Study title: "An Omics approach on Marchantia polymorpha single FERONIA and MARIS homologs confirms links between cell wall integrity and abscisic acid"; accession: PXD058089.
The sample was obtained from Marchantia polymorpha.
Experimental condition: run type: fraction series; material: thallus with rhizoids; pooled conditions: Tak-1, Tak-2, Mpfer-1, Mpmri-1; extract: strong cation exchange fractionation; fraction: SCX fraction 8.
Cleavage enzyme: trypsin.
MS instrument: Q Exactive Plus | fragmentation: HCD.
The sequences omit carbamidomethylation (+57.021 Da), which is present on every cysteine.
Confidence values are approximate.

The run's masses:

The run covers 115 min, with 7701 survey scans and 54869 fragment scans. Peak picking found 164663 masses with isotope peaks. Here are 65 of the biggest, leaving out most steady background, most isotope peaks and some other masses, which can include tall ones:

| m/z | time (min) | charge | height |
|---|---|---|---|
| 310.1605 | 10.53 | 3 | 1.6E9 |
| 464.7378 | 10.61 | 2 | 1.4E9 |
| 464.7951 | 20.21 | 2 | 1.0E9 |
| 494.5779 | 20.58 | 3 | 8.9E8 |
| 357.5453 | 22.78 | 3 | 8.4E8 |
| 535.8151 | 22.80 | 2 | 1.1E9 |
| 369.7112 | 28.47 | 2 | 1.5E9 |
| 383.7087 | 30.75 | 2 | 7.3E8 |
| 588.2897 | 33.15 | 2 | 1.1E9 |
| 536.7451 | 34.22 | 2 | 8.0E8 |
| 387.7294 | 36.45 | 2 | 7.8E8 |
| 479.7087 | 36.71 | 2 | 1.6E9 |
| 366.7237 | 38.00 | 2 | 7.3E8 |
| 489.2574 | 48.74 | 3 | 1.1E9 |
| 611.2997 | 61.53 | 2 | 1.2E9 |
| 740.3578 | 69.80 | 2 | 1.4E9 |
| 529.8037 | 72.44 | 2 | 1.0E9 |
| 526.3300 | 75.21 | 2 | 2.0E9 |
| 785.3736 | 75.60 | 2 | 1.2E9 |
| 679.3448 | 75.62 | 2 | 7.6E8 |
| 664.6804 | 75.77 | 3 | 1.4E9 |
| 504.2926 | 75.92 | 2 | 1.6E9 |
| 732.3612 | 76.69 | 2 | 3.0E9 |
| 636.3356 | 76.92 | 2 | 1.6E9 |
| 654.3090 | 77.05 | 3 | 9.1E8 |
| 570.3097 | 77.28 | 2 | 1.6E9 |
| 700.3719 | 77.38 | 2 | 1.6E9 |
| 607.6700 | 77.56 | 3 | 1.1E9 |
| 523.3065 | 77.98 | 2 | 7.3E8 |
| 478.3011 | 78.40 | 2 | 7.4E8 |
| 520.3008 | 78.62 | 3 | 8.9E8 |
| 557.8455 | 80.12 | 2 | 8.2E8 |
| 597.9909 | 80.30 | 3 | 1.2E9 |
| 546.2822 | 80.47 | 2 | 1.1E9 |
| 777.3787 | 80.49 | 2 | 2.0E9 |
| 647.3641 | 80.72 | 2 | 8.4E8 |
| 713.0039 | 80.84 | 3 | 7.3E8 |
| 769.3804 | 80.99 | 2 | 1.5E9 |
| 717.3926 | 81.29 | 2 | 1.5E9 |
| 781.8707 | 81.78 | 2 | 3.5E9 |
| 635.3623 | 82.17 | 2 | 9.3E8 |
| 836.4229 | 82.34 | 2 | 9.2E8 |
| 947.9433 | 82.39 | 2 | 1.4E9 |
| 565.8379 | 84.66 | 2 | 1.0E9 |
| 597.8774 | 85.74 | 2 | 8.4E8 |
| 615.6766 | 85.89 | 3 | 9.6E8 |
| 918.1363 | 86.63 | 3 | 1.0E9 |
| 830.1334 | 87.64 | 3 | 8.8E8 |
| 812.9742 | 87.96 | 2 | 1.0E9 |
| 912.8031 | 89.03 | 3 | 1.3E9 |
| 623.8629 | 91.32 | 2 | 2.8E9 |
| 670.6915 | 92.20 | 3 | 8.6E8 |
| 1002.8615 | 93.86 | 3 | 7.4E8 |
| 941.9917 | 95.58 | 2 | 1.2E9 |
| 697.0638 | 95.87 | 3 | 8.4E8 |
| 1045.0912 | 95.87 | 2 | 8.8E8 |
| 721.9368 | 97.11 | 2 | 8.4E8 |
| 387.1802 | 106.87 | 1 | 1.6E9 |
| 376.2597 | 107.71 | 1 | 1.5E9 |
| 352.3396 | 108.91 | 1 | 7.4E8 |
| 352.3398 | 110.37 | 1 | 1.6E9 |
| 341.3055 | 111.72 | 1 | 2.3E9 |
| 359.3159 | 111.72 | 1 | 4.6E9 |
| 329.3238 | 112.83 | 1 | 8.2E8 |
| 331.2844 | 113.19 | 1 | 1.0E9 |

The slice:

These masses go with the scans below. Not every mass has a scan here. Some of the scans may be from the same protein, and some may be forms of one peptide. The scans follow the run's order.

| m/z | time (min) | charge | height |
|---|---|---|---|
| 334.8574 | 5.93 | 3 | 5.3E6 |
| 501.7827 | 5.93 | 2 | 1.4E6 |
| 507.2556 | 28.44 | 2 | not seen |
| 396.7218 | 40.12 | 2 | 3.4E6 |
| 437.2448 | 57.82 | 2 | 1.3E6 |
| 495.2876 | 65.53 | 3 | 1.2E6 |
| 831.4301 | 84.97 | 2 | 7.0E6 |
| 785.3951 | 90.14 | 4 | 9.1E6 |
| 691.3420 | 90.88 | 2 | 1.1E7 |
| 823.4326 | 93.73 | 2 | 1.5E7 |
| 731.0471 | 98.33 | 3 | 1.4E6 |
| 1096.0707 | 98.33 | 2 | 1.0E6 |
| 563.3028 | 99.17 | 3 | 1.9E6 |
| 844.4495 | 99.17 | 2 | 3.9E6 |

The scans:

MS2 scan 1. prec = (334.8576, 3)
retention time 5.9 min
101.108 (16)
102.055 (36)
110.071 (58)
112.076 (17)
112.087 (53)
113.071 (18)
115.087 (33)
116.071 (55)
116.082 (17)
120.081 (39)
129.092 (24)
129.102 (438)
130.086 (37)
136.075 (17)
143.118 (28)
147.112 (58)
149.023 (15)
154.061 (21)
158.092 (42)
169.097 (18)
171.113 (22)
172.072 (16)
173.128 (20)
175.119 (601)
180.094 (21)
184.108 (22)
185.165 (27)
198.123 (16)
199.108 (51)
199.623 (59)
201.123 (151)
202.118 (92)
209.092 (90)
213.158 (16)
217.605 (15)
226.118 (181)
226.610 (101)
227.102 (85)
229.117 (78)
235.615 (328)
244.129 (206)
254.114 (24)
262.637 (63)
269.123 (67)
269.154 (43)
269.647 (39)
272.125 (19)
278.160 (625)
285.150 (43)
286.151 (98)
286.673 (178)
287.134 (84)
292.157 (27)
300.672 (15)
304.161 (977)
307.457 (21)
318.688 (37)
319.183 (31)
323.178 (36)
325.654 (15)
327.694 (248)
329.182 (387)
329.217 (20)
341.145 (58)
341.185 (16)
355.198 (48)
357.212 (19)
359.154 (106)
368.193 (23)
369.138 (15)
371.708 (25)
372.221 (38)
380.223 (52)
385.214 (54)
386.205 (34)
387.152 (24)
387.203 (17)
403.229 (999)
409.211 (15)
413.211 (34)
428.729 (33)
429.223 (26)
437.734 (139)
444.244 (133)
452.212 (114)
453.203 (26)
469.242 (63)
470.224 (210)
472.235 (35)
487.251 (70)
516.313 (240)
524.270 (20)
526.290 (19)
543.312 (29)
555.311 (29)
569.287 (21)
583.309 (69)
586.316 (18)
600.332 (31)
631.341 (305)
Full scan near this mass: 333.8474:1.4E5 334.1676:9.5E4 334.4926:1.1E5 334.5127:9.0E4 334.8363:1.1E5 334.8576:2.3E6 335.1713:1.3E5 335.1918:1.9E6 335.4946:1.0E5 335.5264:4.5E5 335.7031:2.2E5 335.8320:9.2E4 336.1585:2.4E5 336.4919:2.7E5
Fragment ions: y1 (175.12), y2 (304.16), y3 (403.23), y3++ (202.12), y4 (516.31), y5 (631.34), y6++ (380.22), y7++ (437.73), b2 (244.13), b3 (372.22), b4 (487.25), b5 (600.33), b5++ (300.67), y1-NH3 (158.09), y2-H2O (286.15), y2-NH3 (287.13), y3-NH3 (386.21), y6-NH3++ (371.71), y7-H2O++ (428.73), y7-NH3++ (429.22), b2-H2O (226.12), b2-NH3 (227.10), b3-NH3 (355.20), b4-H2O (469.24), b4-NH3 (470.22), b4-NH3++ (235.62), b5-NH3 (583.31), b5-NH3++ (292.16), a1 (101.11), precursor-NH3+++ (329.18), internal IV-CO (185.17), internal DI-CO (201.12), internal IV (213.16), internal DI (229.12), internal KDI (357.21), internal DKD (359.15), E immonium (102.06), R-NH3 immonium (112.09)
Best hit: KDKDIVER, probability 99%
Protein: AAA+ ATPase domain-containing protein (AXG93_1783s1130, A0A176VC03)

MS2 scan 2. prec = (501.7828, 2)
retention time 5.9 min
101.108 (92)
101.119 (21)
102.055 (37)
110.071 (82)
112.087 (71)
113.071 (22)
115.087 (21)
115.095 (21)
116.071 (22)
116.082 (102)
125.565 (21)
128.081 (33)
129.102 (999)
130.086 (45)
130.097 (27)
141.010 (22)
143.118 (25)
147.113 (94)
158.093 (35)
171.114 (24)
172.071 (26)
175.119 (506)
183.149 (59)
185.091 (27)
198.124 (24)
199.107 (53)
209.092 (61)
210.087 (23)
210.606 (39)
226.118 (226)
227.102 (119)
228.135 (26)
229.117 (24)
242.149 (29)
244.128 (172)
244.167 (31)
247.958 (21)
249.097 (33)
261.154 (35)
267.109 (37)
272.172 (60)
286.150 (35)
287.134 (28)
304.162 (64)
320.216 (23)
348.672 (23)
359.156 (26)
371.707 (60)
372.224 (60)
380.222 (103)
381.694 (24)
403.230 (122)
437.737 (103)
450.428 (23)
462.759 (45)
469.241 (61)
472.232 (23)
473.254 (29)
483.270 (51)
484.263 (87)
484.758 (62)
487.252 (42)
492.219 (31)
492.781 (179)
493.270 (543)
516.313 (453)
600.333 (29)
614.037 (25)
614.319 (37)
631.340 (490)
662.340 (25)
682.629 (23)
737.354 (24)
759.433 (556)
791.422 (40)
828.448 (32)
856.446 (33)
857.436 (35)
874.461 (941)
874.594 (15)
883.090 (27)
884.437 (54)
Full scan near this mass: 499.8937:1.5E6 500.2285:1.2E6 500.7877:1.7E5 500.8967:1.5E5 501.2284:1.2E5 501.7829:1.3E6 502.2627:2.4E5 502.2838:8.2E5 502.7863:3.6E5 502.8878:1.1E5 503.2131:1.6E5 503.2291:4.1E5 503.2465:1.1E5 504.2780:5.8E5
The same neutral mass as scan 1, in a different charge state and at about the same time. Recurring here: that scan's b5, y1, y2, y3, y4, y5, y6++ and y7++.
Fragment ions: y1 (175.12), y2 (304.16), y3 (403.23), y4 (516.31), y5 (631.34), y6 (759.43), y6++ (380.22), y7 (874.46), y7++ (437.74), b2 (244.13), b3 (372.22), b4 (487.25), b5 (600.33), b7 (828.45), y1-NH3 (158.09), y2-H2O (286.15), y2-NH3 (287.13), y5-NH3 (614.32), y6-NH3++ (371.71), y7-H2O (856.45), y7-NH3 (857.44), b2-H2O (226.12), b2-NH3 (227.10), b4-H2O (469.24), a1 (101.11), precursor-H2O++ (492.78), precursor-NH3++ (493.27), internal DI (229.12), internal DKD (359.16), E immonium (102.06), R-NH3 immonium (112.09)
Best hit: KDKDIVER, probability 99%
Protein: AAA+ ATPase domain-containing protein (AXG93_1783s1130, A0A176VC03)

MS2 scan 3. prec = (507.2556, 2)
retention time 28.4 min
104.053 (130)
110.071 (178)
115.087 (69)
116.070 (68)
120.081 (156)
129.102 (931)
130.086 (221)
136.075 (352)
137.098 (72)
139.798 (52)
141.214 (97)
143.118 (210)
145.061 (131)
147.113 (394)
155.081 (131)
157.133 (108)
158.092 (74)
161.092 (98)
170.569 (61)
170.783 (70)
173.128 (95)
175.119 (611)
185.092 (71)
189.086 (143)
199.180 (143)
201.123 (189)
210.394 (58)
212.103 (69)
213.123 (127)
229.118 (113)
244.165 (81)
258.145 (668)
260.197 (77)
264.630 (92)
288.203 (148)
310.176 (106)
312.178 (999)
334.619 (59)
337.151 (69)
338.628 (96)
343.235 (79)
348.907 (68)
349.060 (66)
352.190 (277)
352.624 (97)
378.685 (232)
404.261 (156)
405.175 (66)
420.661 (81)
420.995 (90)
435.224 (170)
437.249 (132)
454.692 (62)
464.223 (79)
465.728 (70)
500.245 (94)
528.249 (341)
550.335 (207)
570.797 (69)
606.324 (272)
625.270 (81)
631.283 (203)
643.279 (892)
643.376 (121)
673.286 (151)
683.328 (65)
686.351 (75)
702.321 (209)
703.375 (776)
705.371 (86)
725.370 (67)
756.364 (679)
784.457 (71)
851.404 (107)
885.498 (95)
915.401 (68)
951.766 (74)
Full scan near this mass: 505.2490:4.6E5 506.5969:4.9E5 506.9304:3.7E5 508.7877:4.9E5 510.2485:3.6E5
Fragment ions: y1 (175.12), y2 (312.18), y4 (528.25), y4++ (264.63), y5 (643.28), y6 (756.36), y6++ (378.69), y7++ (435.22), b2 (145.06), b3 (258.15), y1-NH3 (158.09), y5-H2O (625.27), H immonium (110.07)
Best hit: SGLLDTDHR, probability 99%
Protein: START domain-containing protein (AXG93_773s1490, A0A176WA50)
Probably mixed in: KADGAGMALPSDTKR, charge 3, m/z 506.60; its peaks: y3 (404.26), b6 (500.25), y5 (606.32), b7 (631.28), b8 (702.32), y6 (703.38)

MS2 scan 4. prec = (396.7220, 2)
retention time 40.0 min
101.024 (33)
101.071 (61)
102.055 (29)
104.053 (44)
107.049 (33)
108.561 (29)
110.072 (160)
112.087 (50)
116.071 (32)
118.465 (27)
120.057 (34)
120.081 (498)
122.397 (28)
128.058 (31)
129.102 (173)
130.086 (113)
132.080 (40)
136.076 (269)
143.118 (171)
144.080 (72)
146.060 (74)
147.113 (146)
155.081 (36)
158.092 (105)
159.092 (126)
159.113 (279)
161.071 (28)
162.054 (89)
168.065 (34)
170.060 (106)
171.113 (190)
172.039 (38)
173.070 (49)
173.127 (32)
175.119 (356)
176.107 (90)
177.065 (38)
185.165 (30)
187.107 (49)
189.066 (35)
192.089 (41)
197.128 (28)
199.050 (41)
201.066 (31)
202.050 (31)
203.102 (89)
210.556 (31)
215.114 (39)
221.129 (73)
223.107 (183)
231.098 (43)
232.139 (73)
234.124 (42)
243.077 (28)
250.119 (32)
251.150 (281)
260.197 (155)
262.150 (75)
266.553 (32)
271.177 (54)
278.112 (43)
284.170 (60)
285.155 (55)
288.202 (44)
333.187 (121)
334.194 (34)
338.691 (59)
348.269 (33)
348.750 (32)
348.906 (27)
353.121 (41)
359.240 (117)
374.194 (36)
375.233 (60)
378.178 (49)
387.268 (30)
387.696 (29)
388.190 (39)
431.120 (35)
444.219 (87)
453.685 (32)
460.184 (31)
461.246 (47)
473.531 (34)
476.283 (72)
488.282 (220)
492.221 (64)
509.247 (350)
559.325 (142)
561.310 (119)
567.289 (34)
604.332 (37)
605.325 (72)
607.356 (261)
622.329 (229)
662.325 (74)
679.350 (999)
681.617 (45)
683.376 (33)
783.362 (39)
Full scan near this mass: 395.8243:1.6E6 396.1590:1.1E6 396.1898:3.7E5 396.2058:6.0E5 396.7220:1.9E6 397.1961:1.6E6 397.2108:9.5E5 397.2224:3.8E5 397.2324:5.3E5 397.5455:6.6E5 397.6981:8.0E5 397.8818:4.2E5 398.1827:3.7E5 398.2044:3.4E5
Fragment ions: y1 (175.12), y2 (232.14), y4 (509.25), y5 (622.33), y6 (679.35), b2 (171.11), b5 (561.31), y1-NH3 (158.09), y2-NH3 (215.11), y3-NH3 (378.18), y4-NH3 (492.22), y6-NH3 (662.33), a2 (143.12), internal GIN (285.16), R-NH3 immonium (112.09), Y immonium (136.08)
Best hit: IGINYGR, probability 95%
Protein: glucan endo-1,3-beta-D-glucosidase (AXG93_4773s1000, A0A176WJ23)

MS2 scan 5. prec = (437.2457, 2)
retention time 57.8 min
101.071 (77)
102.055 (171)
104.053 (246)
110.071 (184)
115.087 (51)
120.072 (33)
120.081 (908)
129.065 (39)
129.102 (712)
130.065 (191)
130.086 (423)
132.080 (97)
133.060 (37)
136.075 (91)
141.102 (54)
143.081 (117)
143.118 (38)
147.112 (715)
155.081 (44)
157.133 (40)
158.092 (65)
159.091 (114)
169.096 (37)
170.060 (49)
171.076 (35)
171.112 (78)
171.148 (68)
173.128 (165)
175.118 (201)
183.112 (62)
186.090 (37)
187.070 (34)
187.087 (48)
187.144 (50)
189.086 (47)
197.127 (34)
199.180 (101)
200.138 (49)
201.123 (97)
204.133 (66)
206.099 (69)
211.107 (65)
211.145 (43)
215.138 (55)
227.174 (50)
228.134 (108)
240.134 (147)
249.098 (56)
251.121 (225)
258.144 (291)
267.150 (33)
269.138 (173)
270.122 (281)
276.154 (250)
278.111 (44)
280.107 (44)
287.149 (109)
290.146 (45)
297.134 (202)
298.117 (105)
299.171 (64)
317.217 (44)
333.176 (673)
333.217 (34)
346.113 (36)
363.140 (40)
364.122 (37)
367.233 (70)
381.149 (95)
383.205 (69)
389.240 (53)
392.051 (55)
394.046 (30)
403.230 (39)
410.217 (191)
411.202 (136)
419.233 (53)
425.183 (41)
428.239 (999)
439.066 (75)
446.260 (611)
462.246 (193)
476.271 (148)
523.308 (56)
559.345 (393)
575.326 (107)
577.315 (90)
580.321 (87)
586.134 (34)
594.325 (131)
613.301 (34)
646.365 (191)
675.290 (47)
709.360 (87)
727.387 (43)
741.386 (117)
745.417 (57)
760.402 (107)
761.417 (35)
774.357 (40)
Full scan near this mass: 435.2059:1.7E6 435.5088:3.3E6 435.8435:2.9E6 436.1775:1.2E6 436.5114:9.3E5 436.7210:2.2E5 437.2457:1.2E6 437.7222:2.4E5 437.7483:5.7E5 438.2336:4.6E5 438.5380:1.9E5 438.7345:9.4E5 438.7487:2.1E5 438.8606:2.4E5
Fragment ions: y1 (147.11), y2 (276.15), y3 (333.18), y4 (446.26), y5 (559.35), y6 (745.42), y1-H2O (129.10), y1-NH3 (130.09), y2-H2O (258.14), b2-H2O (297.13), b2-NH3 (298.12), b3-H2O (410.22), b3-NH3 (411.20), b5-H2O (580.32), b6-H2O (709.36), a1 (101.07), a2 (287.15), precursor-H2O++ (428.24), internal LG-CO (143.12), internal LG (171.11), internal GE (187.07), internal IL-CO (199.18), internal IL (227.17), E immonium (102.06), W immonium (159.09)
Best hit: QWILGEK, probability 99%
Protein: Calcineurin-like phosphoesterase domain-containing protein (AXG93_4022s1080, A0A176W1L5)

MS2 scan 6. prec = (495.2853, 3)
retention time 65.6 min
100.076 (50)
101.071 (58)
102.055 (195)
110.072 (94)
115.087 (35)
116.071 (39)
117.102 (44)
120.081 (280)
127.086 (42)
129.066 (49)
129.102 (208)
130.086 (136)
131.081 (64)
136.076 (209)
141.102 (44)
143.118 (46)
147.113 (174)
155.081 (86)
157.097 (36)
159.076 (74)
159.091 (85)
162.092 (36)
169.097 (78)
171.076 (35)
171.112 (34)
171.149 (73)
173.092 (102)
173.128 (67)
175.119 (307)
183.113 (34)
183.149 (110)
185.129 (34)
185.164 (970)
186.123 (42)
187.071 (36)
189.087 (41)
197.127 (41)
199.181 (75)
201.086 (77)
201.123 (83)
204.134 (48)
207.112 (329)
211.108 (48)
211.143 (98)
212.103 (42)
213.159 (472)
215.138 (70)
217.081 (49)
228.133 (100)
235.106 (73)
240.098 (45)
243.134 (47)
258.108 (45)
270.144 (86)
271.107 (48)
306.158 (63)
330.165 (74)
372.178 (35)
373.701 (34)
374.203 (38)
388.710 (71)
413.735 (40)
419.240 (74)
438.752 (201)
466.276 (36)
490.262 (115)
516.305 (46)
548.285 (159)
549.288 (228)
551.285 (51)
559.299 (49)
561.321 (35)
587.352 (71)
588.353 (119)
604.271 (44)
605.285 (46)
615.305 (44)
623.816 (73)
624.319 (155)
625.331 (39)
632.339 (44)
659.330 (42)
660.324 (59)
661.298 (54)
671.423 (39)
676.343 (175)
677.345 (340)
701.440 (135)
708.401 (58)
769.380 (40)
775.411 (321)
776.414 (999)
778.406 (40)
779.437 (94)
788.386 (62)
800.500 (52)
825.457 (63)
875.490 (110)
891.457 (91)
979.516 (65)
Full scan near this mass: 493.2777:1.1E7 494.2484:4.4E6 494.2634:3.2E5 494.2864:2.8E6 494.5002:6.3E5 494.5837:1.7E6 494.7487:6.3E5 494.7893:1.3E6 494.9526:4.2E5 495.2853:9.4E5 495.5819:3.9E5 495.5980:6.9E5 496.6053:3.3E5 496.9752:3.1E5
Fragment ions: none
Best hit: no confident match

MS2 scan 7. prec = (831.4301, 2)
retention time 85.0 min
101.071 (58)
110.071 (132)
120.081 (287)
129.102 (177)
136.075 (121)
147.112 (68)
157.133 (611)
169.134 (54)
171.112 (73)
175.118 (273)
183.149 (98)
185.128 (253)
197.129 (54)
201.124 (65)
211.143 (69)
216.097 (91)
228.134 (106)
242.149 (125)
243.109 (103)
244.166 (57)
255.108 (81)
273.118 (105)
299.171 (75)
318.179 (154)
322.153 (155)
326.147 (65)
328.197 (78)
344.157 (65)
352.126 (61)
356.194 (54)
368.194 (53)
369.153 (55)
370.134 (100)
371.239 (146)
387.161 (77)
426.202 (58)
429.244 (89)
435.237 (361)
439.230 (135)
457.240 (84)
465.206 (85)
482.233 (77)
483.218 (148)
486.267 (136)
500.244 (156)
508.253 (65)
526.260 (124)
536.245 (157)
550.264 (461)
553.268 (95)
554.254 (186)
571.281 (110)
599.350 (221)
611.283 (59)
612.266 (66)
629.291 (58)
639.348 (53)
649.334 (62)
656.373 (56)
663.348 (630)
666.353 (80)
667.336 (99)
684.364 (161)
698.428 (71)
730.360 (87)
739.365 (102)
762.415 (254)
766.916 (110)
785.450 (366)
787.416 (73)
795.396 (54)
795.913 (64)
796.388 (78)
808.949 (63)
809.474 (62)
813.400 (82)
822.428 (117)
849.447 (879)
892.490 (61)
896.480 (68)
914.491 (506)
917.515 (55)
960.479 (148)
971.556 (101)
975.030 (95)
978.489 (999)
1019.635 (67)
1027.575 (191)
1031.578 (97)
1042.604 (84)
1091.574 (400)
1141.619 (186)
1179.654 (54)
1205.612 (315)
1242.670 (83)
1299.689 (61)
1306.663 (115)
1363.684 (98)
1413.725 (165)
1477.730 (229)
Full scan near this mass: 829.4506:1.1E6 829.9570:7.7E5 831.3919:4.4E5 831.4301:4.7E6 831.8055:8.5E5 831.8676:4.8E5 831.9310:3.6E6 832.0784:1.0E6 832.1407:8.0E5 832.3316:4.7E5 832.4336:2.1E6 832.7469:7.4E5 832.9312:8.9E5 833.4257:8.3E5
Fragment ions: y1 (175.12), y2 (322.15), y3 (435.24), y4 (550.26), y5 (663.35), y6 (762.42), y7 (849.45), y8 (978.49), y9 (1091.57), y10 (1205.61), y11 (1306.66), y12 (1363.68), y14 (1477.73), y14++ (739.37), y15++ (795.91), b2 (185.13), b3 (242.15), b4 (299.17), b5 (356.19), b6 (457.24), b7 (571.28), b8 (684.36), b9 (813.40), y3-CH4SO (371.24), y4-CH4SO (486.27), y5-CH4SO (599.35), y7-CH4SO (785.45), y8-CH4SO (914.49), y8-H2O (960.48), y9-CH4SO (1027.58), y10-CH4SO (1141.62), y11-CH4SO (1242.67), y12-CH4SO (1299.69), y14-CH4SO (1413.73), y14-H2O++ (730.36), b6-H2O (439.23), b7-H2O (553.27), b7-NH3 (554.25), b8-H2O (666.35), b8-NH3 (667.34), b9-H2O (795.40), b9-NH3 (796.39), a2 (157.13), a5 (328.20), a6 (429.24), a8 (656.37), precursor-H2O++ (822.43), internal LG (171.11), internal TN (216.10), internal NL (228.13), internal GTN-H2O (255.11), internal GTN (273.12)
Best hit: ALGGGTNLESVLDLM(ox)R, probability 99%
Protein: Uncharacterized protein (AXG93_2584s1590, A0A176VJG6)

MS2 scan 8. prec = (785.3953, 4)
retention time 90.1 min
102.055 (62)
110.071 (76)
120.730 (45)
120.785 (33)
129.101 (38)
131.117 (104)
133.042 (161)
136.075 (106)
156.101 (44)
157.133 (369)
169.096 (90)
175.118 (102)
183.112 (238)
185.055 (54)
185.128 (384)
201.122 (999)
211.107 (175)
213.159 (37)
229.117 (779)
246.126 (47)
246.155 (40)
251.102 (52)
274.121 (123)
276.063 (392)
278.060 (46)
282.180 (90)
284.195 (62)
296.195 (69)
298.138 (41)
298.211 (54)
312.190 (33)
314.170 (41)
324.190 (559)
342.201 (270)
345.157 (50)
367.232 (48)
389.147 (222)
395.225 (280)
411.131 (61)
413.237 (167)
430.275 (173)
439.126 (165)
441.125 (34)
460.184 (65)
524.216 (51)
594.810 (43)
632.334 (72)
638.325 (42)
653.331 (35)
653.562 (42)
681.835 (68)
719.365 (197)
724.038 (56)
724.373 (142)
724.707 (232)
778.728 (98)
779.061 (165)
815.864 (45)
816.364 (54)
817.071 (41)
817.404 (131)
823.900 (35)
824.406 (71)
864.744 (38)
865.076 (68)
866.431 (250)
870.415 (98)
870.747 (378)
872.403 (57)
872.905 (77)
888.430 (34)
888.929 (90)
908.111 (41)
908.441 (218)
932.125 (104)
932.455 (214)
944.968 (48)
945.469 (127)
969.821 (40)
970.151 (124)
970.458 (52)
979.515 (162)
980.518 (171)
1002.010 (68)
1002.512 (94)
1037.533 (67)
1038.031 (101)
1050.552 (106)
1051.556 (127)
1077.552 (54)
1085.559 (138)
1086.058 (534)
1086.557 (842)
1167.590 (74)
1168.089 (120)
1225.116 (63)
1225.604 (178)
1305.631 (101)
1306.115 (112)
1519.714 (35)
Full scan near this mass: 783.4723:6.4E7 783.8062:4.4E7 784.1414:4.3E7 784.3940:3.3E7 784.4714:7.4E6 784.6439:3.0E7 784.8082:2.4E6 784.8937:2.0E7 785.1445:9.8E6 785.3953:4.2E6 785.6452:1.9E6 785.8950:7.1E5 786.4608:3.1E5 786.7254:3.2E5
Fragment ions: none
Best hit: unknown

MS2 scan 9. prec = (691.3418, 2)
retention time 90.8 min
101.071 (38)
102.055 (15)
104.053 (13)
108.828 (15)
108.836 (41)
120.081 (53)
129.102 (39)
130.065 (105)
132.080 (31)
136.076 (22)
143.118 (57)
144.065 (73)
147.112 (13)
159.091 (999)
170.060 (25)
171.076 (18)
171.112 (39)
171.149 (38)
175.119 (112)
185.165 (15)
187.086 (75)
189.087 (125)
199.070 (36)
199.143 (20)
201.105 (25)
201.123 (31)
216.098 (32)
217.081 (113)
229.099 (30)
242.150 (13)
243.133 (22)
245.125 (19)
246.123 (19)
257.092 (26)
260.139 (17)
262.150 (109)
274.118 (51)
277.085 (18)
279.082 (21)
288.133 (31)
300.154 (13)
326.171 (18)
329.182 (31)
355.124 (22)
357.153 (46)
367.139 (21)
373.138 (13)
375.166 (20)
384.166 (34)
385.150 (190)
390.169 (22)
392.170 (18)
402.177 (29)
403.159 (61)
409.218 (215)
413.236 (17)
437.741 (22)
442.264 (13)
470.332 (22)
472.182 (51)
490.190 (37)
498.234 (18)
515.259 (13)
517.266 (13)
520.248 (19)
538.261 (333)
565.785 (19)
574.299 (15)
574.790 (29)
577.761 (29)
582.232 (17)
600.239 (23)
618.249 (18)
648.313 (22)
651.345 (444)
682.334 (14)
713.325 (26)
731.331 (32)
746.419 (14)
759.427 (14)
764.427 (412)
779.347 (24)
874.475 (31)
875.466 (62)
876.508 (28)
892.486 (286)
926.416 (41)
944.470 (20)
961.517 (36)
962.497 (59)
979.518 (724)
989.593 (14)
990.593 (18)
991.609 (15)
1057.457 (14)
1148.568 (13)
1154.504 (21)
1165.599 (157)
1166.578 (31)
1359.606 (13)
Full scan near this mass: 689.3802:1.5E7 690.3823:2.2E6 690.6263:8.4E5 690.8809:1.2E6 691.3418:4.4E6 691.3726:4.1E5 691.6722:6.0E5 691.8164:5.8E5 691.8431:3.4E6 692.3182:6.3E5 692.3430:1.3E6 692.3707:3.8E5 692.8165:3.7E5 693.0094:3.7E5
Fragment ions: y1 (175.12), y2 (262.15), y3 (409.22), y4 (538.26), y5 (651.35), y6 (764.43), y7 (892.49), y8 (979.52), y9 (1165.60), b2 (217.08), b3 (403.16), b4 (490.19), b5 (618.25), b6 (731.33), y2-NH3 (245.13), y4-H2O (520.25), y6-H2O (746.42), y7-H2O (874.48), y7-NH3 (875.47), y7-H2O++ (437.74), y8-NH3 (962.50), y9-NH3 (1148.57), y9-H2O++ (574.30), y9-NH3++ (574.79), b2-H2O (199.07), b3-H2O (385.15), b4-H2O (472.18), b5-H2O (600.24), b6-H2O (713.33), a2 (189.09), a3 (375.17), precursor-H2O++ (682.33), internal SQ (216.10), internal QL (242.15), internal LE (243.13), internal WS-CO (246.12), internal TW-CO (260.14), internal WS (274.12), internal TW (288.13), internal SQL (329.18), internal WSQ-H2O (384.17), internal WSQ (402.18), internal SQLL (442.26), internal WSQL (515.26), Q immonium (101.07), E immonium (102.06), F immonium (120.08), W immonium (159.09)
Best hit: DTWSQLLEFSR, probability 99%
Protein: Defective in cullin neddylation protein (AXG93_1864s1460, A0A176WPC5)

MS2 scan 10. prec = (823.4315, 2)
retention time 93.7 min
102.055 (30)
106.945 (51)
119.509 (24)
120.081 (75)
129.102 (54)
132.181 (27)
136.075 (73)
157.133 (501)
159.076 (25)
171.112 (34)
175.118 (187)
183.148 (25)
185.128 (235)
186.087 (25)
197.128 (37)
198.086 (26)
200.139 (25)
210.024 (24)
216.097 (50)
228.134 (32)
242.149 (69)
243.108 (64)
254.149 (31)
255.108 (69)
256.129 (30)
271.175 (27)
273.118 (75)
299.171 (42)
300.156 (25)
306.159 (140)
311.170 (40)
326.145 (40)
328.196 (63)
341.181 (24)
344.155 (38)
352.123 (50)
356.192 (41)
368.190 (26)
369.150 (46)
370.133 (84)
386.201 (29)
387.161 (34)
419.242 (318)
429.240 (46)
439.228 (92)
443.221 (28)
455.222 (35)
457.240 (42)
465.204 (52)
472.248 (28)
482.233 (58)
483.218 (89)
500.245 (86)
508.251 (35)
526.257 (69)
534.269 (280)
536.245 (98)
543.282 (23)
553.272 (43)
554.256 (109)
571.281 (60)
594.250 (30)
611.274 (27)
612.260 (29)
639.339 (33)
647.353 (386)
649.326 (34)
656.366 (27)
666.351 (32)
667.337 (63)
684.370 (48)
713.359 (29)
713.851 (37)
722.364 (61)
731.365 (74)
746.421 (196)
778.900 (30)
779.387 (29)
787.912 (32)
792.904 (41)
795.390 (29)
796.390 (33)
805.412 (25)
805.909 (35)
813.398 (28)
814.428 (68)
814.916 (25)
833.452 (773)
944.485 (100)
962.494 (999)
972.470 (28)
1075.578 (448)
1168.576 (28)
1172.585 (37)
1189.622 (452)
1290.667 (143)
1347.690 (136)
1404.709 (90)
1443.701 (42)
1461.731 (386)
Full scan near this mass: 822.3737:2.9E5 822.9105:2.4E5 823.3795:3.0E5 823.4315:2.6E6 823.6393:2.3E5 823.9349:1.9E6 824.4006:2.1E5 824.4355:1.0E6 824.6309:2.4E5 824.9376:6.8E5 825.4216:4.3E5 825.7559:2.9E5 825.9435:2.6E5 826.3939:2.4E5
Against scan 7, the neutral mass is about 16.00 Da lighter. Recurring here: that scan's b2, b3, b4, b5, b6, b7, b8 and y1. Moved by the same mass: scan 7's y2 to 306.16, y3 to 419.24, y4 to 534.27, y5 to 647.35, y6 to 746.42.
Fragment ions: y1 (175.12), y2 (306.16), y3 (419.24), y4 (534.27), y5 (647.35), y6 (746.42), y7 (833.45), y8 (962.49), y9 (1075.58), y10 (1189.62), y11 (1290.67), y12 (1347.69), y13 (1404.71), y14 (1461.73), y14++ (731.37), y15++ (787.91), b2 (185.13), b3 (242.15), b4 (299.17), b5 (356.19), b6 (457.24), b7 (571.28), b8 (684.37), y8-H2O (944.49), y10-NH3 (1172.59), y14-H2O++ (722.36), y15-H2O++ (778.90), b6-H2O (439.23), b7-H2O (553.27), b7-NH3 (554.26), b8-H2O (666.35), b8-NH3 (667.34), b9-H2O (795.39), a2 (157.13), a4 (271.18), a5 (328.20), a8 (656.37), precursor-H2O++ (814.43), precursor-NH3++ (814.92), internal GT (159.08), internal LG (171.11), internal TN-H2O (198.09), internal NL-CO (200.14), internal TN (216.10), internal NL (228.13), internal GTN-H2O (255.11), internal GTN (273.12), internal GTNL (386.20), E immonium (102.06)
Best hit: ALGGGTNLESVLDLMR, probability 99%
Protein: Uncharacterized protein (AXG93_2584s1590, A0A176VJG6)

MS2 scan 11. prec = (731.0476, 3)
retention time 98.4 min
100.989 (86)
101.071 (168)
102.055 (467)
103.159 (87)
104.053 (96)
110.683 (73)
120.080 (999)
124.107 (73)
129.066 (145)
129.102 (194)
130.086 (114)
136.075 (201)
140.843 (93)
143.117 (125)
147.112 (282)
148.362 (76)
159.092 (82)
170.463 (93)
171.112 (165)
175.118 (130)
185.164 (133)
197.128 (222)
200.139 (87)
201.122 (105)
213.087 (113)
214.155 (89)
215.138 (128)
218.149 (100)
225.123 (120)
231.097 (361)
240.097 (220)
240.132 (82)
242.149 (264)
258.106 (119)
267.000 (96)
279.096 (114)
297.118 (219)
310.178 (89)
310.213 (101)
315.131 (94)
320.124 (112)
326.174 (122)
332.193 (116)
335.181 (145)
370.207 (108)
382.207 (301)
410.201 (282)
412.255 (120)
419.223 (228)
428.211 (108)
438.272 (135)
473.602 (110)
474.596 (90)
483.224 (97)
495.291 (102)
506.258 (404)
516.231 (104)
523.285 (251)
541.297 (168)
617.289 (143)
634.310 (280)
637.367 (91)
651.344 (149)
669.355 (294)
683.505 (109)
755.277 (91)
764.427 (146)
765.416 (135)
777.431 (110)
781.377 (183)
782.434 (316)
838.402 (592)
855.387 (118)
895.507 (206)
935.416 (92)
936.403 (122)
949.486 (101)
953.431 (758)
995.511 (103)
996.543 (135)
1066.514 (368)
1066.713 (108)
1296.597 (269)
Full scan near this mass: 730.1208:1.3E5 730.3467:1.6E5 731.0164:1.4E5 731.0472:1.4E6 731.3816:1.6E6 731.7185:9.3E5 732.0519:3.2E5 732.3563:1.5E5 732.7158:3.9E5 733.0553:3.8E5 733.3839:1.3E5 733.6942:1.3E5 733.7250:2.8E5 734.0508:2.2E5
Fragment ions: y1 (147.11), y2 (218.15), y3 (332.19), y4 (419.22), y5 (506.26), y6 (634.31), y7 (781.38), y8 (838.40), y9 (953.43), y10 (1066.51), y12 (1296.60), b2 (258.11), b3 (315.13), b4 (428.21), b5 (541.30), b6 (669.36), b7 (782.43), b8 (895.51), y1-H2O (129.10), y1-NH3 (130.09), y2-H2O (200.14), y2-NH3 (201.12), y6-NH3 (617.29), y9-H2O (935.42), y9-NH3 (936.40), b2-H2O (240.10), b3-H2O (297.12), b4-H2O (410.20), b5-H2O (523.29), b6-H2O (651.34), b7-H2O (764.43), b7-NH3 (765.42), a1 (102.06), internal GL-CO (143.12), internal GL (171.11), internal LT-H2O (197.13), internal TE-H2O (213.09), internal IQ-CO (214.16), internal LT (215.14), internal TE (231.10), internal IQ (242.15), internal DGF (320.12), internal QGLI (412.26), Q immonium (101.07), F immonium (120.08)
Best hit: EQGLIQILTELDGFQSSNAK, probability 99%
Protein: AAA+ ATPase domain-containing protein (AXG93_1783s1130, A0A176VC03)

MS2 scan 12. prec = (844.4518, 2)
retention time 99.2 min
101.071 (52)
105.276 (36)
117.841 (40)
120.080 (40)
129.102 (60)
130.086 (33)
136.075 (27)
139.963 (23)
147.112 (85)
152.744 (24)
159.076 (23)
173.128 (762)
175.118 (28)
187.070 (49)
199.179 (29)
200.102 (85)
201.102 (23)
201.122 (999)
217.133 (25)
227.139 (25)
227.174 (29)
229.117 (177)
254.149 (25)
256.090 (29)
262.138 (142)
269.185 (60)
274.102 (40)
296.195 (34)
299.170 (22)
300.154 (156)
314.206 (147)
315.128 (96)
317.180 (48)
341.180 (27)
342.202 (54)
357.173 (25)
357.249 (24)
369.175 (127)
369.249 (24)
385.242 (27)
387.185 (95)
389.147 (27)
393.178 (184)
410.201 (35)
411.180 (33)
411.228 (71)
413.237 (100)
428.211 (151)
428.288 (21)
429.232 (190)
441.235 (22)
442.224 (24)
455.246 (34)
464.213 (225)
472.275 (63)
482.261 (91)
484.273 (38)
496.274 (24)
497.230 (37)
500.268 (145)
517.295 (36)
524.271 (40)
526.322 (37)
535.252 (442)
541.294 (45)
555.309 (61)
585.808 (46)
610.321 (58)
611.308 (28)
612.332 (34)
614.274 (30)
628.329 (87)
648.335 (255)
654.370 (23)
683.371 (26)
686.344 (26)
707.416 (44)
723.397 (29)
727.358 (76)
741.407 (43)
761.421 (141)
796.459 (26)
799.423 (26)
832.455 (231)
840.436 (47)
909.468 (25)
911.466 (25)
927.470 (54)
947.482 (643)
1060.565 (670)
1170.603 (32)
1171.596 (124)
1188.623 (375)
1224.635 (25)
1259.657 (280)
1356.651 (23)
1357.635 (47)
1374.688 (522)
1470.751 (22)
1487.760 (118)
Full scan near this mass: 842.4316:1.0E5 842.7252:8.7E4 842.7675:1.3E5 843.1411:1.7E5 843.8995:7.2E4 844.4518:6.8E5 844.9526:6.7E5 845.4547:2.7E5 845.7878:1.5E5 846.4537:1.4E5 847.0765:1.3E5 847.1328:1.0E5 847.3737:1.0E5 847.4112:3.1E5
Fragment ions: y1 (147.11), y2 (262.14), y3 (393.18), y4 (464.21), y5 (535.25), y6 (648.34), y7 (761.42), y8 (832.46), y9 (947.48), y10 (1060.57), y11 (1188.62), y12 (1259.66), y13 (1374.69), y14 (1487.76), b2 (201.12), b3 (314.21), b4 (429.23), b5 (500.27), b6 (628.33), b7 (741.41), b9 (927.47), y1-H2O (129.10), y1-NH3 (130.09), y11-H2O (1170.60), y11-NH3 (1171.60), y11-H2O++ (585.81), y14-NH3 (1470.75), b3-H2O (296.20), b5-H2O (482.26), b6-H2O (610.32), b7-H2O (723.40), b9-H2O (909.47), a2 (173.13), a5 (472.28), internal DA-CO (159.08), internal DA (187.07), internal LL-CO (199.18), internal AQ (200.10), internal LL (227.17), internal LD (229.12), internal LDA (300.15), internal DAQ (315.13), internal LLD (342.20), internal QLD (357.17), internal ALIA (369.25), internal AAMD (389.15), internal LLDA (413.24), internal LDAQ (428.21), Q immonium (101.07)
Best hit: SLLDAQLDALIAAMDK, probability 99%
Protein: glucan endo-1,3-beta-D-glucosidase (AXG93_4773s1000, A0A176WJ23)

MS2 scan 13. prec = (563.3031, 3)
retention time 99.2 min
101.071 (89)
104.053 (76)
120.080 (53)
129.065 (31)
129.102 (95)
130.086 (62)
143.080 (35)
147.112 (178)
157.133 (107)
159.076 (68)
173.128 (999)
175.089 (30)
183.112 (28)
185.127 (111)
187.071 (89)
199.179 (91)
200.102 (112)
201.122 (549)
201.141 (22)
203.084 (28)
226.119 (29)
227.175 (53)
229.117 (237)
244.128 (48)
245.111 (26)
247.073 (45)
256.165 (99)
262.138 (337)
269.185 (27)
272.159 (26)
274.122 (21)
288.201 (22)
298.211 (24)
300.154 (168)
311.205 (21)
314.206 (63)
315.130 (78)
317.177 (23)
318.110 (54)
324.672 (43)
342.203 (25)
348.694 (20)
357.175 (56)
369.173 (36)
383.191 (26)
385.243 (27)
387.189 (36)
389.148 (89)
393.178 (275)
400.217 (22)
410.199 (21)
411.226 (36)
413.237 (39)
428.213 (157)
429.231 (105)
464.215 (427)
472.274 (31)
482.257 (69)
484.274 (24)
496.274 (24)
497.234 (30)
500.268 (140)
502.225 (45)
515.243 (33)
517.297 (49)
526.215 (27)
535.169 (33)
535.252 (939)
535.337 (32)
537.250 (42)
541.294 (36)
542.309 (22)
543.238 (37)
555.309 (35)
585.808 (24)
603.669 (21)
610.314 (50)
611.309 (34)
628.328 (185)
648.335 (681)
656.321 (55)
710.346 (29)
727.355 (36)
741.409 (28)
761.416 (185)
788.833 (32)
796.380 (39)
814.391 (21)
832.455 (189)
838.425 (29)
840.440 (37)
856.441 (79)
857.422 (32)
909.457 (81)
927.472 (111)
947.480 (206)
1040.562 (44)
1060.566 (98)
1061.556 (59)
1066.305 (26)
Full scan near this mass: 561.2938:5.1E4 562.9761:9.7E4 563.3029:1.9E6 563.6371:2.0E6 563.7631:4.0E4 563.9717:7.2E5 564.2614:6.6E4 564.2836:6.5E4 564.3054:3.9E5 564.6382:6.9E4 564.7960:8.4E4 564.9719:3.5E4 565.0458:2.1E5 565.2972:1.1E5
The same neutral mass as scan 12, in a different charge state and at about the same time. The peaks in common include scan 12's y3, y4, y5, y6, y7, y8, y9 and y10.
Fragment ions: y1 (147.11), y2 (262.14), y3 (393.18), y4 (464.22), y5 (535.25), y6 (648.34), y6++ (324.67), y7 (761.42), y8 (832.46), y9 (947.48), y10 (1060.57), b2 (201.12), b3 (314.21), b4 (429.23), b5 (500.27), b6 (628.33), b7 (741.41), b8 (856.44), b9 (927.47), b10 (1040.56), y1-H2O (129.10), y1-NH3 (130.09), y2-H2O (244.13), y2-NH3 (245.11), y11-H2O++ (585.81), b2-H2O (183.11), b4-H2O (411.23), b5-H2O (482.26), b6-H2O (610.31), b8-H2O (838.43), b9-H2O (909.46), a2 (173.13), a5 (472.27), internal AA (143.08), internal AL-CO (157.13), internal DA-CO (159.08), internal AM-CO (175.09), internal AL (185.13), internal DA (187.07), internal LL-CO (199.18), internal AQ (200.10), internal AM (203.08), internal LL (227.18), internal LD (229.12), internal MD (247.07), internal IAA (256.17), internal AAM (274.12), internal ALI (298.21), internal LDA (300.15), internal DAQ (315.13), internal AMD (318.11), internal LLD (342.20), internal QLD (357.18), internal AAMD (389.15), internal LLDA (413.24), internal LDAQ (428.21), Q immonium (101.07), M immonium (104.05)
Best hit: SLLDAQLDALIAAMDK, probability 99%
Protein: glucan endo-1,3-beta-D-glucosidase (AXG93_4773s1000, A0A176WJ23)

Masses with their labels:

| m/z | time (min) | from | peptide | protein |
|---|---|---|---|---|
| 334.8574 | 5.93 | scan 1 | KDKDIVER | AAA+ ATPase domain-containing protein (A0A176VC03) |
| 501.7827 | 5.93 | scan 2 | KDKDIVER | AAA+ ATPase domain-containing protein (A0A176VC03) |
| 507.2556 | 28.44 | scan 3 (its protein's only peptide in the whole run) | SGLLDTDHR | START domain-containing protein (A0A176WA50) (rests on one peptide) |
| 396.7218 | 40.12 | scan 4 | IGINYGR | glucan endo-1,3-beta-D-glucosidase (A0A176WJ23) |
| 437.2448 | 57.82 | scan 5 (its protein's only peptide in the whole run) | QWILGEK | Calcineurin-like phosphoesterase domain-containing protein (A0A176W1L5) (rests on one peptide) |
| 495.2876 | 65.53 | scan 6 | unknown | - |
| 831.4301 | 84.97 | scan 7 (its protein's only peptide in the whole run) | ALGGGTNLESVLDLM(ox)R | Uncharacterized protein (A0A176VJG6) (rests on one peptide) |
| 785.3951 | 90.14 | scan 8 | unknown | - |
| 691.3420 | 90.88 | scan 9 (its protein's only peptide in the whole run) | DTWSQLLEFSR | Defective in cullin neddylation protein (A0A176WPC5) (rests on one peptide) |
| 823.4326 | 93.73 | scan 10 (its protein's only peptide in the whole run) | ALGGGTNLESVLDLMR | Uncharacterized protein (A0A176VJG6) (rests on one peptide) |
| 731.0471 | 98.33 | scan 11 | EQGLIQILTELDGFQSSNAK | AAA+ ATPase domain-containing protein (A0A176VC03) |
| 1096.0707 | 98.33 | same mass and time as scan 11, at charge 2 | EQGLIQILTELDGFQSSNAK | AAA+ ATPase domain-containing protein (A0A176VC03) |
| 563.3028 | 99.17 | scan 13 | SLLDAQLDALIAAMDK | glucan endo-1,3-beta-D-glucosidase (A0A176WJ23) |
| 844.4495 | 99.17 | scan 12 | SLLDAQLDALIAAMDK | glucan endo-1,3-beta-D-glucosidase (A0A176WJ23) |

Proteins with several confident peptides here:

- Scans 1, 2 and 11: 2 peptides of AAA+ ATPase domain-containing protein (AXG93_1783s1130, A0A176VC03). These scans cover residues 484-503 and 592-599 of its 898 residues.
- Scans 4, 12 and 13: 2 peptides of glucan endo-1,3-beta-D-glucosidase (AXG93_4773s1000, A0A176WJ23). These scans cover residues 40-46 and 253-268 of its 500 residues.